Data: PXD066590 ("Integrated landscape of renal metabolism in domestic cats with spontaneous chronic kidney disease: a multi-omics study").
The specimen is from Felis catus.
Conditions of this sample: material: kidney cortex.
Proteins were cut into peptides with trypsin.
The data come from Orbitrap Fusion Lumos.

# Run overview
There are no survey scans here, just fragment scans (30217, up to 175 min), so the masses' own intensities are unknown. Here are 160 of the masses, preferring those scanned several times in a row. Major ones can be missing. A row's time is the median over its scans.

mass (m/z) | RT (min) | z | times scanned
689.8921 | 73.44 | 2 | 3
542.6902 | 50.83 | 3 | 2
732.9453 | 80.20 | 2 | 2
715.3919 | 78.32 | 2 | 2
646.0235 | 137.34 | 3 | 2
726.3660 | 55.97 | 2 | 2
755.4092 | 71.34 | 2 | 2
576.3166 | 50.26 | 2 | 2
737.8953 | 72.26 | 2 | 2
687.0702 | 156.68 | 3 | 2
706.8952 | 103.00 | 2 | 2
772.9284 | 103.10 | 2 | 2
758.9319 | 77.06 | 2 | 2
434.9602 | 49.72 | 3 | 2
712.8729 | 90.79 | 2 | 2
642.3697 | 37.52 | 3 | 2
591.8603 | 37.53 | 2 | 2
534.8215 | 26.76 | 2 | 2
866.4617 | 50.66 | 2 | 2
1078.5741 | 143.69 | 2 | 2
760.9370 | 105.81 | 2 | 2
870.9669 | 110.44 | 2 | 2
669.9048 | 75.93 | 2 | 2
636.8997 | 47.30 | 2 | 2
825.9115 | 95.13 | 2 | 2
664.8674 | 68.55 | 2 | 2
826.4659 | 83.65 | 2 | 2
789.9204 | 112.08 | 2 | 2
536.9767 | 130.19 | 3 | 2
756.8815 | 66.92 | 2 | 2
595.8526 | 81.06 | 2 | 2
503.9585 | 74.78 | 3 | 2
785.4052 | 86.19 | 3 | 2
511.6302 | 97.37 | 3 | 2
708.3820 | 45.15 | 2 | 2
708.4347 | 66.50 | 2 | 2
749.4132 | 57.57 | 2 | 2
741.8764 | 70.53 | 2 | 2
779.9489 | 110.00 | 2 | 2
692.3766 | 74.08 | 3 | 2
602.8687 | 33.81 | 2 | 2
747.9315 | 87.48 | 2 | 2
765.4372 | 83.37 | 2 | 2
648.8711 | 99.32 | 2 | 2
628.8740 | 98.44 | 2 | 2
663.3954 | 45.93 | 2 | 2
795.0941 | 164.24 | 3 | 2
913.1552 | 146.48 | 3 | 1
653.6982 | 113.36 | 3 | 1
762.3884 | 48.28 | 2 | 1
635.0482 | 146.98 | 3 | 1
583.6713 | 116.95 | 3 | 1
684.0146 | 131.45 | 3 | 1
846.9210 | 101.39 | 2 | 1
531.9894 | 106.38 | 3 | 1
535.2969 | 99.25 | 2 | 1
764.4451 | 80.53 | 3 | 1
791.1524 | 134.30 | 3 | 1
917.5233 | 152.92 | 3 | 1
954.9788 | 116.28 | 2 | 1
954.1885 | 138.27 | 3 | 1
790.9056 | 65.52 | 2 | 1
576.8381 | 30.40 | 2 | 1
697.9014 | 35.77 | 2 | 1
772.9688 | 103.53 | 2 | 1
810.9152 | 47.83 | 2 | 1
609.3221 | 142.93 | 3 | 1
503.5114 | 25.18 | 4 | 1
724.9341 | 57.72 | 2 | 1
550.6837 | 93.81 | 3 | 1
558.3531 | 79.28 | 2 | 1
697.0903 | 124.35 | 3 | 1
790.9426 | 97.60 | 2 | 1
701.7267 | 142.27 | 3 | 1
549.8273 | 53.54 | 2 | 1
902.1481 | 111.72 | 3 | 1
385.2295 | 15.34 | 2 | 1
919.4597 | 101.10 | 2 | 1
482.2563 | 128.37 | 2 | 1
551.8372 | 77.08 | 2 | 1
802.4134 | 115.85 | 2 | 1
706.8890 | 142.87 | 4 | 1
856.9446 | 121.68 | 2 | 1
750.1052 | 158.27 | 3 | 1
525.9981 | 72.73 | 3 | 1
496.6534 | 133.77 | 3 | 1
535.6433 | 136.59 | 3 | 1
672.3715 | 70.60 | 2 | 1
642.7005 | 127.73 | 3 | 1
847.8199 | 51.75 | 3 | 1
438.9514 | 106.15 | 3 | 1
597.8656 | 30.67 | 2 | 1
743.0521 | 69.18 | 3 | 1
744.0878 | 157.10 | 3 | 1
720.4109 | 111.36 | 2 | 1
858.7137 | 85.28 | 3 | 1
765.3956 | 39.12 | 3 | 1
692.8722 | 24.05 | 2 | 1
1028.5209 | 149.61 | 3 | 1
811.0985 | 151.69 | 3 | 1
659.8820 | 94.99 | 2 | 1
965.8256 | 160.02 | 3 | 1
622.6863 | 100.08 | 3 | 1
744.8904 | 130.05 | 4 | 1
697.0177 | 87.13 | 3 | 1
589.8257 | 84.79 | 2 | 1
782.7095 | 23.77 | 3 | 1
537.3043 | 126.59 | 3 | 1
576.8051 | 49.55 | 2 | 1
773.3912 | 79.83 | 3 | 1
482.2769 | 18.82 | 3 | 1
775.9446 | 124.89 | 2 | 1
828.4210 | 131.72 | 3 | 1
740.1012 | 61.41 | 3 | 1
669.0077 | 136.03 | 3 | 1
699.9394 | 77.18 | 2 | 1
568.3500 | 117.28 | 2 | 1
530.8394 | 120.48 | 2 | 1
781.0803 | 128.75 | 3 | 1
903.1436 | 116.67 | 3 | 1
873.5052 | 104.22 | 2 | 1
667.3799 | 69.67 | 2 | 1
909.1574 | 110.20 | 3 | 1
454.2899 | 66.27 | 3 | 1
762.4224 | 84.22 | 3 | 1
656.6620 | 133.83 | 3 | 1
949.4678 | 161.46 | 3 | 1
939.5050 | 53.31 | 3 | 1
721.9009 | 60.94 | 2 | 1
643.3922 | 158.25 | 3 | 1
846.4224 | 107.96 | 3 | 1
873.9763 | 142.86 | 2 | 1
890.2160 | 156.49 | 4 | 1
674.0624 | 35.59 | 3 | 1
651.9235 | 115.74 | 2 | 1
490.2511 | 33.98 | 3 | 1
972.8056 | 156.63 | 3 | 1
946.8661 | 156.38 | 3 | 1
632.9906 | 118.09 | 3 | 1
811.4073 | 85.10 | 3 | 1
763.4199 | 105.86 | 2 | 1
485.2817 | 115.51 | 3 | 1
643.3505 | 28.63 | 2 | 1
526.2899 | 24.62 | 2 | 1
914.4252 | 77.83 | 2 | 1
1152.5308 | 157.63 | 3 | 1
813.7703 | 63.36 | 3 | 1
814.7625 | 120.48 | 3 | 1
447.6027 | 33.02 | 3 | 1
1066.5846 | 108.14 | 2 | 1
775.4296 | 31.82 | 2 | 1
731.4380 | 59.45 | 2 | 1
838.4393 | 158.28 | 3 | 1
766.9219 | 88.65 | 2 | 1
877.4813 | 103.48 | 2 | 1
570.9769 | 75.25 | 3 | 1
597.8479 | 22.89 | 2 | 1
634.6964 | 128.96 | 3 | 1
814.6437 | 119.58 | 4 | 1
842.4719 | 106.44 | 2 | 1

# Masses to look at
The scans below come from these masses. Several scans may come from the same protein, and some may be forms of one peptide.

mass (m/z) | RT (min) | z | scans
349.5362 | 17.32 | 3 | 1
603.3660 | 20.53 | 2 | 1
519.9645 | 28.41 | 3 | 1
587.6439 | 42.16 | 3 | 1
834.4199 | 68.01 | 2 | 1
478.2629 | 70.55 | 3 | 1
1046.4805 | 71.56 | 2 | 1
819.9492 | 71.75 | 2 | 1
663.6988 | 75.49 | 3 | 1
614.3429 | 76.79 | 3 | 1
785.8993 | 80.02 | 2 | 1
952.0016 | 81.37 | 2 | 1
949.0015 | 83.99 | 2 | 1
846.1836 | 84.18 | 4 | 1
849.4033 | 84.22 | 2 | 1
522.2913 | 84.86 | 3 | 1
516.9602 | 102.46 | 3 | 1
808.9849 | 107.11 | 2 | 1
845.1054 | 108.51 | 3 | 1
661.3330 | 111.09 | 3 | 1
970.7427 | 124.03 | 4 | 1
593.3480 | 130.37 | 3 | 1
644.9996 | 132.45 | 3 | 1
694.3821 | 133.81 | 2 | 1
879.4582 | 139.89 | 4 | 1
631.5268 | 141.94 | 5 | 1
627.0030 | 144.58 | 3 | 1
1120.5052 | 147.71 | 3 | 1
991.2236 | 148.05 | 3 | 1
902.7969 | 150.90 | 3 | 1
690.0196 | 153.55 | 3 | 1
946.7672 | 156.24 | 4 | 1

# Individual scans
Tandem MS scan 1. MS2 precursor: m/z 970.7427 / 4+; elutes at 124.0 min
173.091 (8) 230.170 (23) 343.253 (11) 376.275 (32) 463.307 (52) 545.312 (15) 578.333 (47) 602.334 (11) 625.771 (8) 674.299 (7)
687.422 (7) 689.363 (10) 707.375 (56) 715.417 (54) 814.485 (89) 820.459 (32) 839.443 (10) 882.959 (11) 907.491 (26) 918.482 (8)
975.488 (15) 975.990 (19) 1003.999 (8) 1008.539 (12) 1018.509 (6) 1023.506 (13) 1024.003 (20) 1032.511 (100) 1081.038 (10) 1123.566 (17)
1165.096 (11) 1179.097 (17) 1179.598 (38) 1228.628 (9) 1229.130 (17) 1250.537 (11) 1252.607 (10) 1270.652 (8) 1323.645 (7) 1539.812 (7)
Peak annotations:
mz,ion
1032.51,b19 2+
814.49,b6
707.38,y4
715.42,b5
463.31,y2
578.33,y3
1179.60,b22 2+ M+1
376.28,y1
820.46,y5
907.49,y6
230.17,cleaved tag
1024.00,b19-NH3 2+
975.99,b17 2+ M+1
1123.57,y8
1229.13,b23 2+ M+1
1179.10,b22 2+
545.31,b3
975.49,b17 2+
1023.51,y18 2+
1008.54,y7
343.25,b1
602.33,b4
1252.61,y9
689.36,y4-H2O
1081.04,b20 2+
1228.63,b23 2+
1004.00,b18 2+
1270.65,b24-NH3 2+
173.09,internal TA
1539.81,b13
1323.65,y10
687.42,a5
Matches:
* (tmt)-LSDGLVPSQGNIEHSADGGPPVVTAEDTSLEDSK(tmt), firm, 99%
Source protein: Ankyrin 3 (ANK3, A0ABI7YPN3)

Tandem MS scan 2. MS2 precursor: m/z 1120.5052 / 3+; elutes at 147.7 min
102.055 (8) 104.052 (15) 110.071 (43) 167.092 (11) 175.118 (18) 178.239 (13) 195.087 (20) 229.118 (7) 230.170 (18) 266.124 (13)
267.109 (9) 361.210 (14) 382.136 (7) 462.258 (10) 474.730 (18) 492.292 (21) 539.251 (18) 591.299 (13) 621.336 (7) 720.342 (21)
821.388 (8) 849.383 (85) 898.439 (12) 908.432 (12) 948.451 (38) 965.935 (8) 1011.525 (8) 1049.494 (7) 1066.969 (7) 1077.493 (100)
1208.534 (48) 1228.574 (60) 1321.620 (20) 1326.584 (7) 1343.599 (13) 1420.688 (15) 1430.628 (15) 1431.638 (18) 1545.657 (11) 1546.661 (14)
Peak annotations:
mz,ion
1077.49,b7
849.38,b5
1228.57,y10
1208.53,b8
110.07,Imm-H
948.45,b6
720.34,b4
492.29,y4
1321.62,b9
195.09,internal GH
175.12,y1
230.17,cleaved tag
1431.64,y12 M+1
1420.69,b10
1430.63,y12
104.05,Imm-M
1546.66,y13 M+1
361.21,b1
266.12,internal AGH
1343.60,y11
591.30,b3
898.44,y7
1545.66,y13
167.09,internal GH-CO
462.26,b2
267.11,internal HE
821.39,a5
102.06,Imm-E
1011.53,y8
621.34,y5
382.14,internal HED
1049.49,a7
229.12,internal EV
1326.58,y11-NH3
Matches:
* (tmt)-MTEEEVEMLVAGHEDSN(deam)GC(cam)INYEAFVR, firm, 99%
Source protein: a variant or close relative of EF-hand domain-containing protein (MYL6B, A0ABI7ZTH9)

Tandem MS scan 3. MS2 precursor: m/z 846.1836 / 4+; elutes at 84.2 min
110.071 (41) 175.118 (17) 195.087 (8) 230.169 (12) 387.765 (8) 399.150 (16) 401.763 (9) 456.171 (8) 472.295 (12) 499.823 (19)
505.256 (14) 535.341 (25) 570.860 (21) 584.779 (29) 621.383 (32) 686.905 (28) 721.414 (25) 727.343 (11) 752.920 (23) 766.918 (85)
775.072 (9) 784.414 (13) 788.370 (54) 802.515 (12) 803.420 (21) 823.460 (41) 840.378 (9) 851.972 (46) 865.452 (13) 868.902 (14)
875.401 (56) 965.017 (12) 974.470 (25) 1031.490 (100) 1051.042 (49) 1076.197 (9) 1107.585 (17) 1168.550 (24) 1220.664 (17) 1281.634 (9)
Peak annotations: -
Matches: none found

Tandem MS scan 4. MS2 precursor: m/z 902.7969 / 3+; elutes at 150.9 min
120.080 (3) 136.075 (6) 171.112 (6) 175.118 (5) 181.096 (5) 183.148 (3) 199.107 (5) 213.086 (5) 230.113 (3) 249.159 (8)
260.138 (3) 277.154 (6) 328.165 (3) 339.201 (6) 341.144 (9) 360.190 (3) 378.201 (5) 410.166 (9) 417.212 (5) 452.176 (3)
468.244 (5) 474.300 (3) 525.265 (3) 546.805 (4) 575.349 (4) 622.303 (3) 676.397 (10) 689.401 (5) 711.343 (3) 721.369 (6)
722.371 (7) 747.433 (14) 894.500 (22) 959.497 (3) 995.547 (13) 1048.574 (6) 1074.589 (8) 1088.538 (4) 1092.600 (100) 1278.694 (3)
Peak annotations:
mz,ion
1092.60,y10
894.50,y8
747.43,y7
995.55,y9
676.40,y6
341.14,internal PDQ
1074.59,y10-H2O
249.16,a2
136.08,Imm-Y
277.15,b2
339.20,internal PLQ
171.11,internal PT-CO
199.11,internal PT
468.24,internal PLQE
213.09,internal PD
175.12,y1
417.21,internal PTFA
378.20,b3
181.10,internal PT-H2O
575.35,y5
546.81,y10 2+
1088.54,b9
360.19,b3-H2O
1278.69,y12
959.50,b8
120.08,Imm-F
474.30,y4
Matches:
* YLTWGPLQEPDQSVPTFATTSVLR, firm, 99%
Source protein: IgA constant region (A0A291NGR8)

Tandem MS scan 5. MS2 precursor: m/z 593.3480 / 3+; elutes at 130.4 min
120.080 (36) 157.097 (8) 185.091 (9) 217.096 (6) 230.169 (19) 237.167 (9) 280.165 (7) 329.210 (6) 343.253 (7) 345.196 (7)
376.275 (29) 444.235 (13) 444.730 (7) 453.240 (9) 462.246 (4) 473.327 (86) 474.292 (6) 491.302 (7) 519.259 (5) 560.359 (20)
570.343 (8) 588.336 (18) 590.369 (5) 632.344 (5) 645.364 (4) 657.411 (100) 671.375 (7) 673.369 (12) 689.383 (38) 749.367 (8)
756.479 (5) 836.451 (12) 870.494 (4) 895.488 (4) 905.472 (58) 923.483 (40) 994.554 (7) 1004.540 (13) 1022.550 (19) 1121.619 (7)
Peak annotations:
mz,ion
657.41,y4
473.33,y2
905.47,b6-H2O
923.48,b6
689.38,b4
120.08,Imm-F
376.28,y1
560.36,y3
1022.55,b7
230.17,cleaved tag
588.34,b3
1004.54,b7-H2O
836.45,b5
185.09,internal PS
237.17,y2 2+
157.10,internal PS-CO
671.38,b4-H2O
994.55,a7
343.25,b1
1121.62,b8
474.29,b2
329.21,y4 2+
756.48,y5
895.49,a6
Matches:
* (tmt)-IMNTFSVVPSPK(tmt), firm, 99%
Source protein: Tubulin beta chain (TUBB4B, A0ABI8AL25)

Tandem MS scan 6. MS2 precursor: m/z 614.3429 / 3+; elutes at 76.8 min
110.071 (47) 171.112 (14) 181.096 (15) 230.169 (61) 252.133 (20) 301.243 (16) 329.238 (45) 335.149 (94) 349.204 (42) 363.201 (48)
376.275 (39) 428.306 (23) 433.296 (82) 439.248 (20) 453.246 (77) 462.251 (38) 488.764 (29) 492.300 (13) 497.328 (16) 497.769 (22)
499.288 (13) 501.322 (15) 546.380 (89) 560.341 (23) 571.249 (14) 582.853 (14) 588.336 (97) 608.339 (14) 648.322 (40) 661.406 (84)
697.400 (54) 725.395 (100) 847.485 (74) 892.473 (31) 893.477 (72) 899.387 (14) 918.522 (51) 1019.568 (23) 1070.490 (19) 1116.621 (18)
Peak annotations:
mz,ion
725.40,b4
588.34,b3
546.38,y3
661.41,y4
433.30,y2
453.25,b6-H2O 2+
847.49,y5
230.17,cleaved tag
697.40,a4
918.52,y6
363.20,b4 2+
110.07,Imm-H
329.24,b1
648.32,b9 2+
376.28,y1
462.25,b6 2+
488.76,b7-H2O 2+
428.31,b2
560.34,a3
1019.57,y7
497.77,b7 2+
1116.62,y8
301.24,a1
608.34,precursor-H2O 3+
171.11,internal LG
571.25,internal PTAWD
Matches:
* (tmt)-VVC(cam)HPTAWDLGK(tmt), firm, 99%
Source protein: Angiotensin-converting enzyme 2 (ACE2, Q56H28)

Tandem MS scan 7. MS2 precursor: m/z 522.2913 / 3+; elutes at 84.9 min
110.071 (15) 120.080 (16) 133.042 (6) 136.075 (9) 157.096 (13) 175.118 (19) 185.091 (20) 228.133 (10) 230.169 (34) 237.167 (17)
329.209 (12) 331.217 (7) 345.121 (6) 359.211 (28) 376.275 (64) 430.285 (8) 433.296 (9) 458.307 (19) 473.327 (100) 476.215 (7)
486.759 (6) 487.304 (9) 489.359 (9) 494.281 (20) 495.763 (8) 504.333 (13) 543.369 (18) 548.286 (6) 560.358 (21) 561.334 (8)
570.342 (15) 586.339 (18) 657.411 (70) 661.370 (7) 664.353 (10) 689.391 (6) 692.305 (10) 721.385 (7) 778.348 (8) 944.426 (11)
Relative to scan 5, the neutral mass is about 213.17 Da lighter. Recurring here: that scan's y1, y2, y2 2+, y3, y4 and y4 2+. Moved by the same mass: scan 5's b4 to 476.22.
Peak annotations:
mz,ion
473.33,y2
657.41,y4
376.28,y1
230.17,cleaved tag
560.36,y3
185.09,internal PS
237.17,y2 2+
120.08,Imm-F
157.10,internal PS-CO
329.21,y4 2+
692.31,b6-H2O
476.22,b4
Matches:
* IM(ox)NTFSVVPSPK(tmt), good, 85%
Source protein: Tubulin beta chain (TUBB4B, A0ABI8AL25)

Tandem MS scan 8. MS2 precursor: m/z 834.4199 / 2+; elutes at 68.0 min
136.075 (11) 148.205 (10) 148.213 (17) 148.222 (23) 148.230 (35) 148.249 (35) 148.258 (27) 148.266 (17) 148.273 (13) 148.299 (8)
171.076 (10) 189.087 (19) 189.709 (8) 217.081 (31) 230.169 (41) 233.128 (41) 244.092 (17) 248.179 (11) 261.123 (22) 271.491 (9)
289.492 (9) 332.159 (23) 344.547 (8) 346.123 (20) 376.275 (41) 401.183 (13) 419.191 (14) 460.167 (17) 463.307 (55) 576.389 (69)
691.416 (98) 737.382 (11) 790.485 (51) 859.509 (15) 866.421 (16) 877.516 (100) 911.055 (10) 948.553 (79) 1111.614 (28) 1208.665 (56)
Peak annotations:
mz,ion
877.52,y6
691.42,y4
948.55,y7
576.39,y3
1208.67,y9
463.31,y2
790.49,y5
376.28,y1
233.13,internal PY-CO
230.17,cleaved tag
217.08,b2
1111.61,y8
332.16,internal PYA
261.12,internal PY
346.12,b3
189.09,a2
244.09,internal EN
460.17,b4
859.51,y6-H2O
419.19,internal PYAS
136.08,Imm-Y
Matches:
* SEENPYASVDLSK(tmt), firm, 99%
Source protein: Angiotensin-converting enzyme 2 (ACE2, Q56H28)

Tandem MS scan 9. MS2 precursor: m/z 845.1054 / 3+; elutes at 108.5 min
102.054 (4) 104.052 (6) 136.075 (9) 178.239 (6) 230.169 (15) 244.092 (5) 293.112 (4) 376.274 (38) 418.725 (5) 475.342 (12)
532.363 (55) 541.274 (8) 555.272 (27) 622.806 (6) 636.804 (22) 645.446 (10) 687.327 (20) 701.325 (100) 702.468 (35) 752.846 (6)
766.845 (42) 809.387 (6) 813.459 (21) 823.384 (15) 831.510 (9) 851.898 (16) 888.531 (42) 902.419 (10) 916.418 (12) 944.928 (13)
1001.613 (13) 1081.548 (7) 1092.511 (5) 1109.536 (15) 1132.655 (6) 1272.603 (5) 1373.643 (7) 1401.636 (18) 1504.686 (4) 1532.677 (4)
Peak annotations:
mz,ion
701.33,b10 2+
532.36,y3
888.53,y7
766.85,b11 2+
376.27,y1
702.47,y5
555.27,b8 2+
636.80,b9 2+
1401.64,b10
851.90,b13 2+
230.17,cleaved tag
823.38,b12 2+
1109.54,b8
944.93,b15 2+
1001.61,y8
475.34,y2
916.42,b14 2+
645.45,y4
136.08,Imm-Y
831.51,y6
1081.55,a8
1373.64,a10
1132.66,y9
104.05,Imm-M
1272.60,b9
244.09,internal GEG
1092.51,b8-NH3
418.73,b5 2+
1504.69,a11
293.11,internal YE
1532.68,b11
102.05,Imm-E
Matches:
* (tmt)-RTGYESGEYEMLGEGLGVK(tmt), firm, 99%
Source protein: Dynactin subunit 2 (DCTN2, A0ABI7YXV2)

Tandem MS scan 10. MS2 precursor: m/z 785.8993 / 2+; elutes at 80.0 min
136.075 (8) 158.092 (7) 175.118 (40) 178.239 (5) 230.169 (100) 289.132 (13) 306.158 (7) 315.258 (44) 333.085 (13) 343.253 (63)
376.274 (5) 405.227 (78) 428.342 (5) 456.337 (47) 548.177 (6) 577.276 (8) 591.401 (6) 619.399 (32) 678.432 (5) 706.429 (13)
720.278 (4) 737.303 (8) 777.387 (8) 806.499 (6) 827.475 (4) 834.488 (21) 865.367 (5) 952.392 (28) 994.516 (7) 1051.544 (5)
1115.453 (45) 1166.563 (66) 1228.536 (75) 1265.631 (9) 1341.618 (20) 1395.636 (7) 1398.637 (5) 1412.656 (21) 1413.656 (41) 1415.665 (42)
Peak annotations:
mz,ion
230.17,cleaved tag
405.23,y3
1228.54,y10
1166.56,b8
343.25,b1
456.34,b2
1115.45,y9
315.26,a1
175.12,y1
619.40,b3
952.39,y8
834.49,b5
289.13,y2-NH3
706.43,b4
333.09,internal C(cam)GD
1265.63,b9
136.08,Imm-Y
577.28,y5
777.39,precursor-NH3 2+
737.30,y6
994.52,b6
158.09,y1-NH3
306.16,y2
806.50,a5
591.40,a3
678.43,a4
1051.54,b7
428.34,a2
865.37,y7
720.28,y6-NH3
Matches:
* (tmt)-ILYSQC(cam)GDVMR, firm, 99%
Source protein: EF-hand domain-containing protein (MYL6B, A0ABI7ZTH9)

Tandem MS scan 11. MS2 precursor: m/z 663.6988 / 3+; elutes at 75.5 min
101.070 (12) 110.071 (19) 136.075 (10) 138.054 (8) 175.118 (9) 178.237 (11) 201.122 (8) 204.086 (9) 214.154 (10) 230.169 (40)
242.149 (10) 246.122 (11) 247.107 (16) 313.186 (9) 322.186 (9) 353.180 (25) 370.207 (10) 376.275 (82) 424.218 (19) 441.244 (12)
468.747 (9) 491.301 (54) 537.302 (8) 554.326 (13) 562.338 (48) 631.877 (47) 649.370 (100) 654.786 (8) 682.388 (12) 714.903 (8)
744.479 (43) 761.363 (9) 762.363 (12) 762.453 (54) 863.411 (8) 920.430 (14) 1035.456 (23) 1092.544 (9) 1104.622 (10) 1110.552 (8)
Peak annotations:
mz,ion
649.37,y4
376.28,y1
762.45,y5
491.30,y2
562.34,y3
230.17,cleaved tag
353.18,b3-NH3
424.22,b4-NH3
554.33,b5
101.07,a1
682.39,b6
441.24,b4
370.21,b3
214.15,a2
242.15,b2
313.19,internal LQA
537.30,b5-NH3
201.12,internal LS
1110.55,b11-H2O
Matches:
* QLQALQQSGSSVLSADK(tmt), firm, 99%
Source protein: Angiotensin-converting enzyme 2 (ACE2, Q56H28)

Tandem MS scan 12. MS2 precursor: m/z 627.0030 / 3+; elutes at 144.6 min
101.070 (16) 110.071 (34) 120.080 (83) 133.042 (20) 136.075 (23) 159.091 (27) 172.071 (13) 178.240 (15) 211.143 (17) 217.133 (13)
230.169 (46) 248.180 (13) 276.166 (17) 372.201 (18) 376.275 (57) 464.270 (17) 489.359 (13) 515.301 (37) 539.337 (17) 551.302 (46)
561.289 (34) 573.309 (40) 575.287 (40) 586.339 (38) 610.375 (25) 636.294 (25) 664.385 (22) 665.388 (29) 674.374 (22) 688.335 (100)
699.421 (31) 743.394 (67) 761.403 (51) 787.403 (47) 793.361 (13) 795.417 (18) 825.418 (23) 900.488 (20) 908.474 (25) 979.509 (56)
Peak annotations:
mz,ion
688.34,y6
120.08,Imm-F
743.39,b5-H2O
979.51,b7
761.40,b5
787.40,y7
230.17,cleaved tag
573.31,y5
561.29,b3
908.47,b6
674.37,b4
900.49,y8
172.07,internal GN
Matches:
* (tmt)-AMELSFALVN(deam)GNNIR, firm, 99%
Source protein: AP-1 complex subunit gamma (AP1G1, A0ABI7WC05)

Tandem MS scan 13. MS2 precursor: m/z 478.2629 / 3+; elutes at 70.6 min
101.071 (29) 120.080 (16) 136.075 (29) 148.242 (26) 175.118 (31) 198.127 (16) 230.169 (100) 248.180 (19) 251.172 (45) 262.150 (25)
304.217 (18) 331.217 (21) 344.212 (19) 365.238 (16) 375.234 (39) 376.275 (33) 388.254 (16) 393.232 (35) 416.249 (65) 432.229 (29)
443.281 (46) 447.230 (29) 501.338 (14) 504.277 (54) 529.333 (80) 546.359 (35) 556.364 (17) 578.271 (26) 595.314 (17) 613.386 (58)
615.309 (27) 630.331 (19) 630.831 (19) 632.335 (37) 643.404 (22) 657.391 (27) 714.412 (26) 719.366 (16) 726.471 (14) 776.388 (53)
Peak annotations:
mz,ion
230.17,cleaved tag
529.33,b2
416.25,b1
504.28,y4
776.39,y7
375.23,y3
632.34,y5
175.12,y1
101.07,Imm-Q
615.31,y5-NH3
657.39,b3
714.41,b4
262.15,y2
719.37,y6
388.25,a1
501.34,a2
Matches:
* (tmt)-WLQGSQELSR, firm, 99%
Source protein: IgA constant region (A0A291NGR8)
Probable second peptide in the scan: (tmt)-NVIGLQMGTNR, 3+, precursor 477.94. Ions: b2 443.28, y4 447.23, b3 556.36, y5 578.27, b4 613.39, b5 726.47

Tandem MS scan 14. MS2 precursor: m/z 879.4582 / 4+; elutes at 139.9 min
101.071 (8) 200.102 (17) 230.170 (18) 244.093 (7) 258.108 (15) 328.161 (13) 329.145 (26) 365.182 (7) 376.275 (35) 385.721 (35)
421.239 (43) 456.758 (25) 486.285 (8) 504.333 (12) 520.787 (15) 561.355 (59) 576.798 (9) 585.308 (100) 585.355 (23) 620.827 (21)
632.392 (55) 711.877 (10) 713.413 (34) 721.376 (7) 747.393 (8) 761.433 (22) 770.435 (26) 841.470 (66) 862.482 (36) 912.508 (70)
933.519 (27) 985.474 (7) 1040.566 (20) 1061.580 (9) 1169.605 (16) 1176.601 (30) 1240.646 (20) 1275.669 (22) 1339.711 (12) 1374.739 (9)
Peak annotations:
mz,ion
912.51,b7
841.47,b6
561.36,y3
632.39,y4
862.48,y6
376.28,y1
713.41,b4
1176.60,y9
933.52,y7
770.44,b5
329.15,internal AQE
585.36,b3
761.43,y5
1275.67,y10
1240.65,b10
1040.57,b8
230.17,cleaved tag
200.10,internal AQ
1169.61,b9
258.11,internal QE
328.16,internal AQQ
504.33,y2
1339.71,b11
1061.58,y8
1374.74,y11
101.07,Imm-Q
486.29,b2
244.09,internal DQ
Matches:
* (tmt)-QQVQGAAQEAVTAAGSSAQQVVDQATEAGQK(tmt), firm, 99%
Source protein: Adipogenesis regulatory factor (ADIRF, A0ABI7WPW1)

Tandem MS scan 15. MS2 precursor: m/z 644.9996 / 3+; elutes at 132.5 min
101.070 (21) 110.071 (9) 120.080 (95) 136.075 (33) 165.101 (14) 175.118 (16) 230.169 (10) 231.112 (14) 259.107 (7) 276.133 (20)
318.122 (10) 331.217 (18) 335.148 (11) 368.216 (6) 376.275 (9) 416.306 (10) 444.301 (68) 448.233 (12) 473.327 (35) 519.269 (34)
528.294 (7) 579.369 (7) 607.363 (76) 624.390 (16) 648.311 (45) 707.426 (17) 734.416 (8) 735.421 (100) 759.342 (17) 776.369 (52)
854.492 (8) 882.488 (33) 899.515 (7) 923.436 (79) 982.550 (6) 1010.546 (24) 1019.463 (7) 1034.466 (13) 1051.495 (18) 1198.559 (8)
Peak annotations:
mz,ion
735.42,b4
120.08,Imm-F
923.44,y7
607.36,b3
444.30,b2
776.37,y6
648.31,y5
519.27,y4
136.08,Imm-Y
882.49,b5
1010.55,b6
101.07,Imm-Q
276.13,internal QF
1051.50,y8
331.22,b1
759.34,y6-NH3
707.43,a4
175.12,y1
1034.47,y8-NH3
448.23,y3
335.15,y2
318.12,y2-NH3
230.17,cleaved tag
416.31,a2
1198.56,y9
854.49,a5
579.37,a3
982.55,a6
Matches:
* (tmt)-TIYQFQFQEALC(cam)R, firm, 99%
Source protein: Angiotensin-converting enzyme 2 (ACE2, Q56H28)

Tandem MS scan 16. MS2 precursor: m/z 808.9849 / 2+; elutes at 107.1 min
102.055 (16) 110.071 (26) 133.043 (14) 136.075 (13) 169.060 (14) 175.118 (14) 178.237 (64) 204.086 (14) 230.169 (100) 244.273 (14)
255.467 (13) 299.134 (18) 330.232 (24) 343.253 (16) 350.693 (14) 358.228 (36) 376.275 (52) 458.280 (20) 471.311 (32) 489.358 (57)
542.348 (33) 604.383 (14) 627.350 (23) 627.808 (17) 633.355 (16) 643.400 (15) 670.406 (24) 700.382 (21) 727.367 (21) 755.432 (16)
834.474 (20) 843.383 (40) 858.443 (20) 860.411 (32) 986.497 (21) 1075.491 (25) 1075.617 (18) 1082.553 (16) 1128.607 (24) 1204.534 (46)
Peak annotations:
mz,ion
230.17,cleaved tag
489.36,y2
376.28,y1
358.23,b1
542.35,b3
471.31,b2
670.41,b4
1128.61,b8
330.23,a1
834.47,y5
1075.62,y7
102.06,Imm-E
604.38,y3
Matches:
* (tmt)-QLAQIETDLK(tmt), firm, 99%
Source protein: V-type proton ATPase subunit C (ATP6V1C2, A0ABI7X4D4)

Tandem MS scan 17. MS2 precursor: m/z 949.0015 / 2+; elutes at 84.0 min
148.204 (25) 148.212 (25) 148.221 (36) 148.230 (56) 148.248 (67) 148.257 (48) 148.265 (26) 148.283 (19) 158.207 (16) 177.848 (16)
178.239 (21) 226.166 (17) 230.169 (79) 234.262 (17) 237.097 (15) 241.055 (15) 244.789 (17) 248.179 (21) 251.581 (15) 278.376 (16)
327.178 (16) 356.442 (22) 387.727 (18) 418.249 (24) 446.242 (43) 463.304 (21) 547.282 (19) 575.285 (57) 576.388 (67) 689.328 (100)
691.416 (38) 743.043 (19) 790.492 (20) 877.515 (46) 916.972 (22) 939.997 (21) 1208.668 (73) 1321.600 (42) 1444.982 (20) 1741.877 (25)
Relative to scan 8, the neutral mass is about 229.16 Da heavier. Recurring here: scan 8's y2, y3, y4, y5, y6 and y9. Shifted by that mass: that scan's b2 to 446.24, b3 to 575.29, b4 to 689.33.
Peak annotations:
mz,ion
689.33,b4
230.17,cleaved tag
1208.67,y9
576.39,y3
575.29,b3
877.52,y6
446.24,b2
1321.60,b10
691.42,y4
418.25,a2
463.30,y2
940.00,precursor-H2O 2+
790.49,y5
Matches:
* (tmt)-SEENPYASVDLSK(tmt), firm, 99%
Source protein: Angiotensin-converting enzyme 2 (ACE2, Q56H28)

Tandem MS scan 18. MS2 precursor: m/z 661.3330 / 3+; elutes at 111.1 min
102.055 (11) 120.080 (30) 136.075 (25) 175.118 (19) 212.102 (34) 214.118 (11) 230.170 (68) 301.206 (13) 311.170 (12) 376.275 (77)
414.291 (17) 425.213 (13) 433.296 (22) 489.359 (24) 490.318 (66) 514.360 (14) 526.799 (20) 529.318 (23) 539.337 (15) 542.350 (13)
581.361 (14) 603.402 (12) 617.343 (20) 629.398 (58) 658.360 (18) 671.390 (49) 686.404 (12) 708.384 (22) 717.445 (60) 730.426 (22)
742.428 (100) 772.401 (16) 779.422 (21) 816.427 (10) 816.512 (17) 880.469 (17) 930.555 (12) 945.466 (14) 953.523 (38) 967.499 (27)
Peak annotations:
mz,ion
230.17,cleaved tag
120.08,Imm-F
967.50,y8
529.32,b3
708.38,y5
779.42,y6
175.12,y1
658.36,b4
414.29,b2
880.47,y7
772.40,b5
301.21,b1
102.06,Imm-E
Matches:
* (tmt)-AIDENNESTAC(cam)FLIR, firm, 99%
Source protein: Ankyrin repeat and FYVE domain containing 1 (ANKFY1, A0ABI7XGR6)

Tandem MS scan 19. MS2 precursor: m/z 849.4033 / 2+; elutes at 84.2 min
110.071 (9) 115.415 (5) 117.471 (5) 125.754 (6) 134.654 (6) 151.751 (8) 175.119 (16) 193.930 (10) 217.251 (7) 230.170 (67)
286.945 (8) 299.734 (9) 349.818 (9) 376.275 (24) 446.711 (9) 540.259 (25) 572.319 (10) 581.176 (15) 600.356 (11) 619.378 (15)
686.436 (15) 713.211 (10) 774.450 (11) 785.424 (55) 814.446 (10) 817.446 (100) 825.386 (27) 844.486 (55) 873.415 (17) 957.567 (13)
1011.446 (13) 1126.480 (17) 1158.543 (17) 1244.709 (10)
Peak annotations:
mz,ion
230.17,cleaved tag
825.39,y7
540.26,y4
1126.48,y10
1158.54,b10
873.42,b7
175.12,y1
1011.45,y9
572.32,b4
Matches:
* (tmt)-VGADDADGIDMAYR, good, 90%
Source protein: Alanine--tRNA ligase (AARS1, A0ABI7WAV0)

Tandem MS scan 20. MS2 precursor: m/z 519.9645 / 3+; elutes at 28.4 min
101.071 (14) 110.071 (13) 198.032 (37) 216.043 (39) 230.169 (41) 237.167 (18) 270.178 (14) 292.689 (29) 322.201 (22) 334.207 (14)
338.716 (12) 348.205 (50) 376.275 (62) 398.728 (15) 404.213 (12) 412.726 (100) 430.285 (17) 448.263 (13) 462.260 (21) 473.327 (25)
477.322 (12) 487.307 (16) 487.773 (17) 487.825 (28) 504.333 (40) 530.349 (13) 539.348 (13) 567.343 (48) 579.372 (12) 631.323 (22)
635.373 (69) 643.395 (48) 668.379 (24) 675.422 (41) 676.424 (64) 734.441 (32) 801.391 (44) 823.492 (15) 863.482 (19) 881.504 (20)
Peak annotations:
mz,ion
412.73,b5 2+
635.37,y3
376.28,y1
348.21,b4 2+
567.34,b3
230.17,cleaved tag
504.33,y2
734.44,y4
462.26,b6 2+
863.48,y5
430.29,b2
487.31,y2-NH3
101.07,Imm-Q
110.07,Imm-H
539.35,a3
404.21,b5-NH3 2+
Matches:
* (tmt)-LSHQEVMQK(tmt), firm, 99%
Source protein: DUF155 domain-containing protein (RMND1, A0ABI7Y338)

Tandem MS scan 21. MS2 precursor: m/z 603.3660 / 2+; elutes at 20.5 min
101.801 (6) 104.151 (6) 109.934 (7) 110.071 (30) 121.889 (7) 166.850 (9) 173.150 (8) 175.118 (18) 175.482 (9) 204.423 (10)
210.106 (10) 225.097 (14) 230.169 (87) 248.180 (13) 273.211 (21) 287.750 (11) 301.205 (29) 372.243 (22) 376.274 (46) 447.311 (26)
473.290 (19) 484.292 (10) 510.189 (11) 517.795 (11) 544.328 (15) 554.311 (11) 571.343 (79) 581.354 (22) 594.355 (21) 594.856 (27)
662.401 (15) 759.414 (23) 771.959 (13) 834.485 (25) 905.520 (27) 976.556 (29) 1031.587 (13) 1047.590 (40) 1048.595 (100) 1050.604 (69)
Peak annotations:
mz,ion
230.17,cleaved tag
376.27,y1
301.21,b1
594.86,precursor-NH3 2+
905.52,y7
447.31,y2
834.49,y6
759.41,b6
372.24,b2
594.36,precursor-H2O 2+
273.21,a1
473.29,b3
544.33,b4
662.40,y4
Matches:
* (tmt)-AATASQAK(tmt), firm, 99%
Source protein: Serpin H1 (SERPINH1, A0ABI7YBK5)

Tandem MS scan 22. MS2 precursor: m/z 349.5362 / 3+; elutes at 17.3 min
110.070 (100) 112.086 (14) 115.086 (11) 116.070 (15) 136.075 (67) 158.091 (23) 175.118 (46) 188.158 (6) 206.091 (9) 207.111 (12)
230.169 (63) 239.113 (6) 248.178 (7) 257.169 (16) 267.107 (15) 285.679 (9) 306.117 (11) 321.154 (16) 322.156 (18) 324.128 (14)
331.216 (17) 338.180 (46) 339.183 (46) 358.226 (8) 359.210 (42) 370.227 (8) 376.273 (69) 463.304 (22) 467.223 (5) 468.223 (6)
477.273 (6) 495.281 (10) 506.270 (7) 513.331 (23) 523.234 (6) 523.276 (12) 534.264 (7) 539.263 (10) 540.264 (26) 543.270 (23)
Peak annotations:
mz,ion
110.07,Imm-H
376.27,y1
230.17,cleaved tag
513.33,y2
257.17,y2 2+
267.11,b2
324.13,b3
306.12,b3-H2O
534.26,b5
506.27,a5
239.11,a2
Matches:
* HEGPLHK(tmt), good, 90%
Source protein: Angiotensin-converting enzyme 2 (ACE2, Q56H28)

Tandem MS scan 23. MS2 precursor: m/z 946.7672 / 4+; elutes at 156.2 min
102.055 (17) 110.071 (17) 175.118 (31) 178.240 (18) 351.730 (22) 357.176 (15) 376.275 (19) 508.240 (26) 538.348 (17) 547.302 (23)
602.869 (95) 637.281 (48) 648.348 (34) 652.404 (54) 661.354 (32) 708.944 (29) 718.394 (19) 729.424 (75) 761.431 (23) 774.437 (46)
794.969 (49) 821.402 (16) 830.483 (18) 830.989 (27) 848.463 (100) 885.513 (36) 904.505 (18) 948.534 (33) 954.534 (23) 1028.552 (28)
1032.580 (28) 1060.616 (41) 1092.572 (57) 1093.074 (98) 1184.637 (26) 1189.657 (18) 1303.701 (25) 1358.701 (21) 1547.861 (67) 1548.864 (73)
Peak annotations:
mz,ion
848.46,y7
1093.07,b19 2+ M+1
1548.86,b13 M+1
1547.86,b13
1092.57,b19 2+
637.28,internal PPPSEE
774.44,b13 2+
1060.62,y9
648.35,y5
661.35,b11 2+
175.12,y1
508.24,internal PPPSE
1184.64,b10
1303.70,y11
761.43,y6
547.30,y4
1189.66,y10
110.07,Imm-H
102.06,Imm-E
357.18,internal LEN
Matches:
* VLENTFRPQVHLLPPPSEELALNELVSLTC(cam)LVR, good, 90%
Source protein: IgA constant region (A0A291NGR8)

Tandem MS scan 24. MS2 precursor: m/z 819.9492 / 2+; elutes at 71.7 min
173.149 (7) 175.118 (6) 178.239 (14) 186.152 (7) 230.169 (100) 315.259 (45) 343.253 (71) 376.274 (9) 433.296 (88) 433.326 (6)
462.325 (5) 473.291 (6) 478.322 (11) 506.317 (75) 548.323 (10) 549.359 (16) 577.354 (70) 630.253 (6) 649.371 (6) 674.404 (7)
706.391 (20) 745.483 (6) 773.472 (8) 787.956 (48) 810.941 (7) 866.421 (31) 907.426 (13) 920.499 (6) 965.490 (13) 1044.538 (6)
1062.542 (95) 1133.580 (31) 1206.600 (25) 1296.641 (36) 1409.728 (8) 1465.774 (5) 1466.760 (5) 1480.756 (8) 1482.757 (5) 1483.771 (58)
Peak annotations:
mz,ion
230.17,cleaved tag
1062.54,y8
433.30,y2
506.32,b2
343.25,b1
577.35,b3
315.26,a1
1296.64,y10
866.42,y6
1133.58,y9
1206.60,b9
706.39,y5
549.36,a3
965.49,y7
478.32,a2
548.32,y3
376.27,y1
773.47,b5
674.40,b4
810.94,precursor-H2O 2+
649.37,y4
630.25,internal PVC(cam)GTD
1044.54,y8-H2O
745.48,a5
Matches:
* (tmt)-IYAPVC(cam)GTDGK(tmt), firm, 99%
Source protein: Serine protease inhibitor Kazal-type 1 (SPINK1, A0ABI7Z5B4)

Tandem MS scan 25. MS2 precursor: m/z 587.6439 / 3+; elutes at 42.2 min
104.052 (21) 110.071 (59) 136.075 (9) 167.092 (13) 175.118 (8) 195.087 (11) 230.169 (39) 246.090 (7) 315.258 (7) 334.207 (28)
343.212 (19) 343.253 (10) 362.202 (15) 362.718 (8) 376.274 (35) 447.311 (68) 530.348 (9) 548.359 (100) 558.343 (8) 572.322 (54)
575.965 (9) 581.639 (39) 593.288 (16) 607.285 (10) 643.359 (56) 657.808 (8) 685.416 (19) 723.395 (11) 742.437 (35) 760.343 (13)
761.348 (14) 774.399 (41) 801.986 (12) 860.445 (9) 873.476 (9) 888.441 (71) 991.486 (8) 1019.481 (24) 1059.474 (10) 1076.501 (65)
Peak annotations:
mz,ion
548.36,y3
888.44,b6
447.31,y2
1076.50,b8
110.07,Imm-H
643.36,b4
572.32,b3
774.40,b5
230.17,cleaved tag
581.64,precursor-H2O 3+
742.44,y5
376.27,y1
334.21,y4-H2O 2+
1019.48,b7
104.05,Imm-M
685.42,y4
343.21,y4 2+
167.09,internal GH-CO
195.09,internal GH
343.25,b1
1059.47,b8-NH3
607.29,b9 2+
860.45,a6
873.48,y6
530.35,y3-H2O
991.49,a7
362.72,y5-H2O 2+
657.81,b10 2+
246.09,internal MN
315.26,a1
Matches:
* (tmt)-INDAMNMGHTAK(tmt), firm, 99%
Source protein: Ubiquinone biosynthesis protein (COQ9, A0ABI7VW95)

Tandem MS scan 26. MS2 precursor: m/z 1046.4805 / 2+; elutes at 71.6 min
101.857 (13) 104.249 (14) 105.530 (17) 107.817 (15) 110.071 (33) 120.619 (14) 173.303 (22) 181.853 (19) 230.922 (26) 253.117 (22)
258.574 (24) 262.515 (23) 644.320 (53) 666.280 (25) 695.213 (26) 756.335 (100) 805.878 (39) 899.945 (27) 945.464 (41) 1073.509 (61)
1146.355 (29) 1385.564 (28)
Peak annotations:
mz,ion
756.34,b12 2+
1073.51,b8
644.32,b4
945.46,b7
805.88,b13 2+
110.07,Imm-H
253.12,y2
Matches:
* (tmt)-GENNPGFQHADDVQTSF, good, 90%
Source protein: Angiotensin-converting enzyme 2 (ACE2, Q56H28)

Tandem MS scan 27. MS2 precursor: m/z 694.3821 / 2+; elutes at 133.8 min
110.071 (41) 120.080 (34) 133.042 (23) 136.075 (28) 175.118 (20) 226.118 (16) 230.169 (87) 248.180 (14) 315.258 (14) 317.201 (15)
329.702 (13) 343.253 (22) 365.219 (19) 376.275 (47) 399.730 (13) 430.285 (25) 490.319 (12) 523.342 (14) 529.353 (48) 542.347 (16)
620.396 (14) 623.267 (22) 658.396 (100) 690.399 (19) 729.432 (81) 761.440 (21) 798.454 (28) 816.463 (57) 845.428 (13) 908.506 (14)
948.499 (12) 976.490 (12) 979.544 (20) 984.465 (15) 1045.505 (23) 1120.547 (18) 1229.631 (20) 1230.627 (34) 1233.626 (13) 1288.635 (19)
Peak annotations:
mz,ion
230.17,cleaved tag
120.08,Imm-F
136.08,Imm-Y
1045.51,y9
343.25,b1
761.44,b5
175.12,y1
979.54,b7
690.40,b4
315.26,a1
908.51,b6
845.43,y7
Matches:
* (tmt)-IAEFAFAYAR, firm, 99%
Source protein: Isocitrate dehydrogenase [NAD] subunit, mitochondrial (IDH3A, A0ABI7Z4Z4)

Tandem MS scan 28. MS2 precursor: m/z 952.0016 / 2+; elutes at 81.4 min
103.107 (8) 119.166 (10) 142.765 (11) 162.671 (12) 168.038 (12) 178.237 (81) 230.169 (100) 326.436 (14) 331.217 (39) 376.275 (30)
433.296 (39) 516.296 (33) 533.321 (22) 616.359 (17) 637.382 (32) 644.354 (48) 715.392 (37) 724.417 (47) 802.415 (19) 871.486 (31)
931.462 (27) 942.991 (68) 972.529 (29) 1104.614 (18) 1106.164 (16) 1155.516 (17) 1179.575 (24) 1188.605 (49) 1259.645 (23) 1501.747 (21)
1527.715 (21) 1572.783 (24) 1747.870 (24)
Peak annotations:
mz,ion
230.17,cleaved tag
942.99,precursor-H2O 2+
1188.61,y9
644.35,b4
724.42,y5
331.22,b1
433.30,y2
715.39,b5
516.30,b3
637.38,y4
871.49,y6
376.28,y1
972.53,y7
931.46,b7
1179.58,b9
1572.78,y13
1259.65,y10
1501.75,y12
1527.72,b13
802.42,b6
616.36,a4
Matches:
* (tmt)-TANQASETFSGFGK(tmt), firm, 99%
Source protein: Adipogenesis regulatory factor (ADIRF, A0ABI7WPW1)

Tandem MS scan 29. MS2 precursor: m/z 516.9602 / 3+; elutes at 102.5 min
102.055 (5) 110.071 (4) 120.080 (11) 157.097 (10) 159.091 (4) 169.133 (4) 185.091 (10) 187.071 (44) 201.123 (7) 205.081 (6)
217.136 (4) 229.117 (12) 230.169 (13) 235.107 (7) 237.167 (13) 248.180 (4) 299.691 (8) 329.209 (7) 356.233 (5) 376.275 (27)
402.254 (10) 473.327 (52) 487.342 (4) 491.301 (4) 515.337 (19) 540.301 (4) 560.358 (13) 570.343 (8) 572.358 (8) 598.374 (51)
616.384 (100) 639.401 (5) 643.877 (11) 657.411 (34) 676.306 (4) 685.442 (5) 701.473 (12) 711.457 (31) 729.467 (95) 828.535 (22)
Against scan 5, the neutral mass is about 229.16 Da lighter. Shared peaks include scan 5's y1, y2, y2 2+, y3, y4 and y4 2+.
Peak annotations:
mz,ion
473.33,y2
657.41,y4
376.28,y1
237.17,y2 2+
230.17,cleaved tag
560.36,y3
120.08,Imm-F
329.21,y4 2+
639.40,y4-H2O
676.31,b6-H2O
217.14,a2
Matches:
* IMNTFSVVPSPK(tmt), fair, 80%
Source protein: Tubulin beta chain (TUBB4B, A0ABI8AL25), if the peptide is right

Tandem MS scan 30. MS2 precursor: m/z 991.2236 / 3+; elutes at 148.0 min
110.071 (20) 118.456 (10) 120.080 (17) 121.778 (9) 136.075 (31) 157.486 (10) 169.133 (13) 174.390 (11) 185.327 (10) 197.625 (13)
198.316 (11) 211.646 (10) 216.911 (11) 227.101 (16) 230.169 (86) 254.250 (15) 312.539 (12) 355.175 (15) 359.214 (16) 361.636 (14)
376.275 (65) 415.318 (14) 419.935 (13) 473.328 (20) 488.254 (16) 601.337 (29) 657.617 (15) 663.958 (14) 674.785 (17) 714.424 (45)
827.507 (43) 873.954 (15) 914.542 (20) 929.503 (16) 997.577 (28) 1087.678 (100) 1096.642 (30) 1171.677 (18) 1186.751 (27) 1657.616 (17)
Peak annotations:
mz,ion
1087.68,y7
230.17,cleaved tag
376.28,y1
714.42,b4
827.51,b5
1096.64,b8-H2O
601.34,b3
997.58,b7-H2O
1186.75,y8
914.54,b6
473.33,y2
1171.68,b9
120.08,Imm-F
488.25,b2
359.21,b1
227.10,internal PE
929.50,y14 2+
Matches:
* (tmt)-EELLISTVGPEEC(cam)VVPFLTRPK(tmt), firm, 99%
Source protein: Methionine--tRNA ligase, cytoplasmic (MARS1, A0ABI7YV69)

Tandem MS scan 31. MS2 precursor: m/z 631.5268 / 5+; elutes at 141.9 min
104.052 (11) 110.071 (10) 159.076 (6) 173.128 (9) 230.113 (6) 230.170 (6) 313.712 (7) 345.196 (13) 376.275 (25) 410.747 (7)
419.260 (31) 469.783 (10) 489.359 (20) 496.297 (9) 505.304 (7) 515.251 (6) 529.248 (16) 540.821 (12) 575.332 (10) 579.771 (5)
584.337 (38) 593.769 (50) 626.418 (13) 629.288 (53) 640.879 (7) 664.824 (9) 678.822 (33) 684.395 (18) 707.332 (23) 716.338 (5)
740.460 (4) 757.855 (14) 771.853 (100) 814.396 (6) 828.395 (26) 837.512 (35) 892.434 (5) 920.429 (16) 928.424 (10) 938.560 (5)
Peak annotations:
mz,ion
771.85,b13 2+
629.29,b10 2+
593.77,b9 2+
584.34,y9 2+
837.51,y5
678.82,b11 2+
419.26,y5 2+
828.40,b14 2+
376.28,y1
707.33,b12 2+
489.36,y2
684.40,y11 2+
529.25,b8 2+
920.43,b7
345.20,b1
626.42,y3
540.82,y8 2+
104.05,Imm-M
110.07,Imm-H
928.42,b16-H2O 2+
469.78,y6 2+
575.33,y9-H2O 2+
496.30,y7-H2O 2+
640.88,y10 2+
313.71,y3 2+
410.75,y5-NH3 2+
505.30,y7 2+
230.17,cleaved tag
230.11,internal SAA
159.08,internal SA
938.56,y6
892.43,a7
716.34,b5
740.46,y4
Matches:
* (tmt)-N(deam)GANEGFHEAVGEIMSLSAATPNHLK(tmt), firm, 98%
Source protein: Angiotensin-converting enzyme 2 (ACE2, Q56H28)

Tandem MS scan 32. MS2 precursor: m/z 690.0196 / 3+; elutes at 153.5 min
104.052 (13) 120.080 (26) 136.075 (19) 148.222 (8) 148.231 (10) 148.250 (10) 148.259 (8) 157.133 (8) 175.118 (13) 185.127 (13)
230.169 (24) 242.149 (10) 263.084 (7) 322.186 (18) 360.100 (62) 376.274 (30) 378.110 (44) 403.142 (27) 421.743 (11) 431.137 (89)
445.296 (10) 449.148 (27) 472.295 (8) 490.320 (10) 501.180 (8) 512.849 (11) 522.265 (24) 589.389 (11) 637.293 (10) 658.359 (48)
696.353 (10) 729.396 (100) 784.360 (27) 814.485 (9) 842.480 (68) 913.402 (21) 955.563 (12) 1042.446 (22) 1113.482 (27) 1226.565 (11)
Peak annotations:
mz,ion
729.40,b5
842.48,b6
658.36,b4
1113.48,y9
784.36,y6
120.08,Imm-F
522.27,y4
230.17,cleaved tag
1042.45,y8
913.40,y7
322.19,y2
185.13,internal AI
175.12,y1
955.56,b7
1226.57,y10
637.29,y5
814.49,a6
157.13,internal AI-CO
472.30,b2
Matches:
* (tmt)-ELGEAILAEEFDAEFR, firm, 99%
Source protein: Selenoprotein O (SELENOO, A0ABI7ZX50)

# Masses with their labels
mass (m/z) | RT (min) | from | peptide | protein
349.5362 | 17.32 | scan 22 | HEGPLHK(tmt) | ACE2
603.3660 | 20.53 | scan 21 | (tmt)-AATASQAK(tmt) | SERPINH1
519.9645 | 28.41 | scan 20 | (tmt)-LSHQEVMQK(tmt) | RMND1
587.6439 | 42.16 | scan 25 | (tmt)-INDAMNMGHTAK(tmt) | COQ9
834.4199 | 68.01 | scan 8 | SEENPYASVDLSK(tmt) | ACE2
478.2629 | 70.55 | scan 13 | (tmt)-WLQGSQELSR | IgA constant region (A0A291NGR8)
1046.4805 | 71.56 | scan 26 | (tmt)-GENNPGFQHADDVQTSF | ACE2
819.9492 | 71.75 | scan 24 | (tmt)-IYAPVC(cam)GTDGK(tmt) | SPINK1
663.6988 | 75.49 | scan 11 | QLQALQQSGSSVLSADK(tmt) | ACE2
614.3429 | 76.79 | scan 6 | (tmt)-VVC(cam)HPTAWDLGK(tmt) | ACE2
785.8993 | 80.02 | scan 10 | (tmt)-ILYSQC(cam)GDVMR | MYL6B
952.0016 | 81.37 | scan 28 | (tmt)-TANQASETFSGFGK(tmt) | ADIRF
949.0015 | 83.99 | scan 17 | (tmt)-SEENPYASVDLSK(tmt) | ACE2
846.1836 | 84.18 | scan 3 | unknown | -
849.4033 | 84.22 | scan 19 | (tmt)-VGADDADGIDMAYR | AARS1
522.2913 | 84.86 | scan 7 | IM(ox)NTFSVVPSPK(tmt) | TUBB4B
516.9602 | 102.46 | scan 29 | IMNTFSVVPSPK(tmt) (uncertain) | TUBB4B, if the peptide is right
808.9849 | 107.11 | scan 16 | (tmt)-QLAQIETDLK(tmt) | ATP6V1C2
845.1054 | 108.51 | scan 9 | (tmt)-RTGYESGEYEMLGEGLGVK(tmt) | DCTN2
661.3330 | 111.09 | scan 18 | (tmt)-AIDENNESTAC(cam)FLIR | ANKFY1
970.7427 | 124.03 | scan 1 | (tmt)-LSDGLVPSQGNIEHSADGGPPVVTAEDTSLEDSK(tmt) | ANK3
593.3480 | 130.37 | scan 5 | (tmt)-IMNTFSVVPSPK(tmt) | TUBB4B
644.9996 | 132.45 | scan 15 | (tmt)-TIYQFQFQEALC(cam)R | ACE2
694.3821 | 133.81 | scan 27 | (tmt)-IAEFAFAYAR | IDH3A
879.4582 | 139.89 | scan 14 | (tmt)-QQVQGAAQEAVTAAGSSAQQVVDQATEAGQK(tmt) | ADIRF
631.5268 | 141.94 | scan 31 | (tmt)-N(deam)GANEGFHEAVGEIMSLSAATPNHLK(tmt) | ACE2
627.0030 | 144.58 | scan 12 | (tmt)-AMELSFALVN(deam)GNNIR | AP1G1
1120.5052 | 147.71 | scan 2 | (tmt)-MTEEEVEMLVAGHEDSN(deam)GC(cam)INYEAFVR | a variant or close relative of MYL6B
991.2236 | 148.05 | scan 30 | (tmt)-EELLISTVGPEEC(cam)VVPFLTRPK(tmt) | MARS1
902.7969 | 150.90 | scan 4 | YLTWGPLQEPDQSVPTFATTSVLR | IgA constant region (A0A291NGR8)
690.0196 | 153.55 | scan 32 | (tmt)-ELGEAILAEEFDAEFR | SELENOO
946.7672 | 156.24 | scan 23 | VLENTFRPQVHLLPPPSEELALNELVSLTC(cam)LVR | IgA constant region (A0A291NGR8)

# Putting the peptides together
- Scans 2 and 10: 2 peptides of EF-hand domain-containing protein (MYL6B, A0ABI7ZTH9) or of its close relatives.
- Scans 4, 13 and 23: 3 peptides of IgA constant region (A0A291NGR8). These scans cover residues 253-285, 296-305 and 308-331 of its 385 residues.
- Scans 6, 8, 11, 15, 17, 22, 26 and 31: 7 peptides of Angiotensin-converting enzyme 2 (ACE2, Q56H28). These scans cover residues 96-112, 342-353, 394-419, 519-531, 535-541 and 776-805 of its 805 residues.
- Scans 14 and 28: 2 peptides of Adipogenesis regulatory factor (ADIRF, A0ABI7WPW1). These scans cover residues 11-41 and 57-70 of its 76 residues.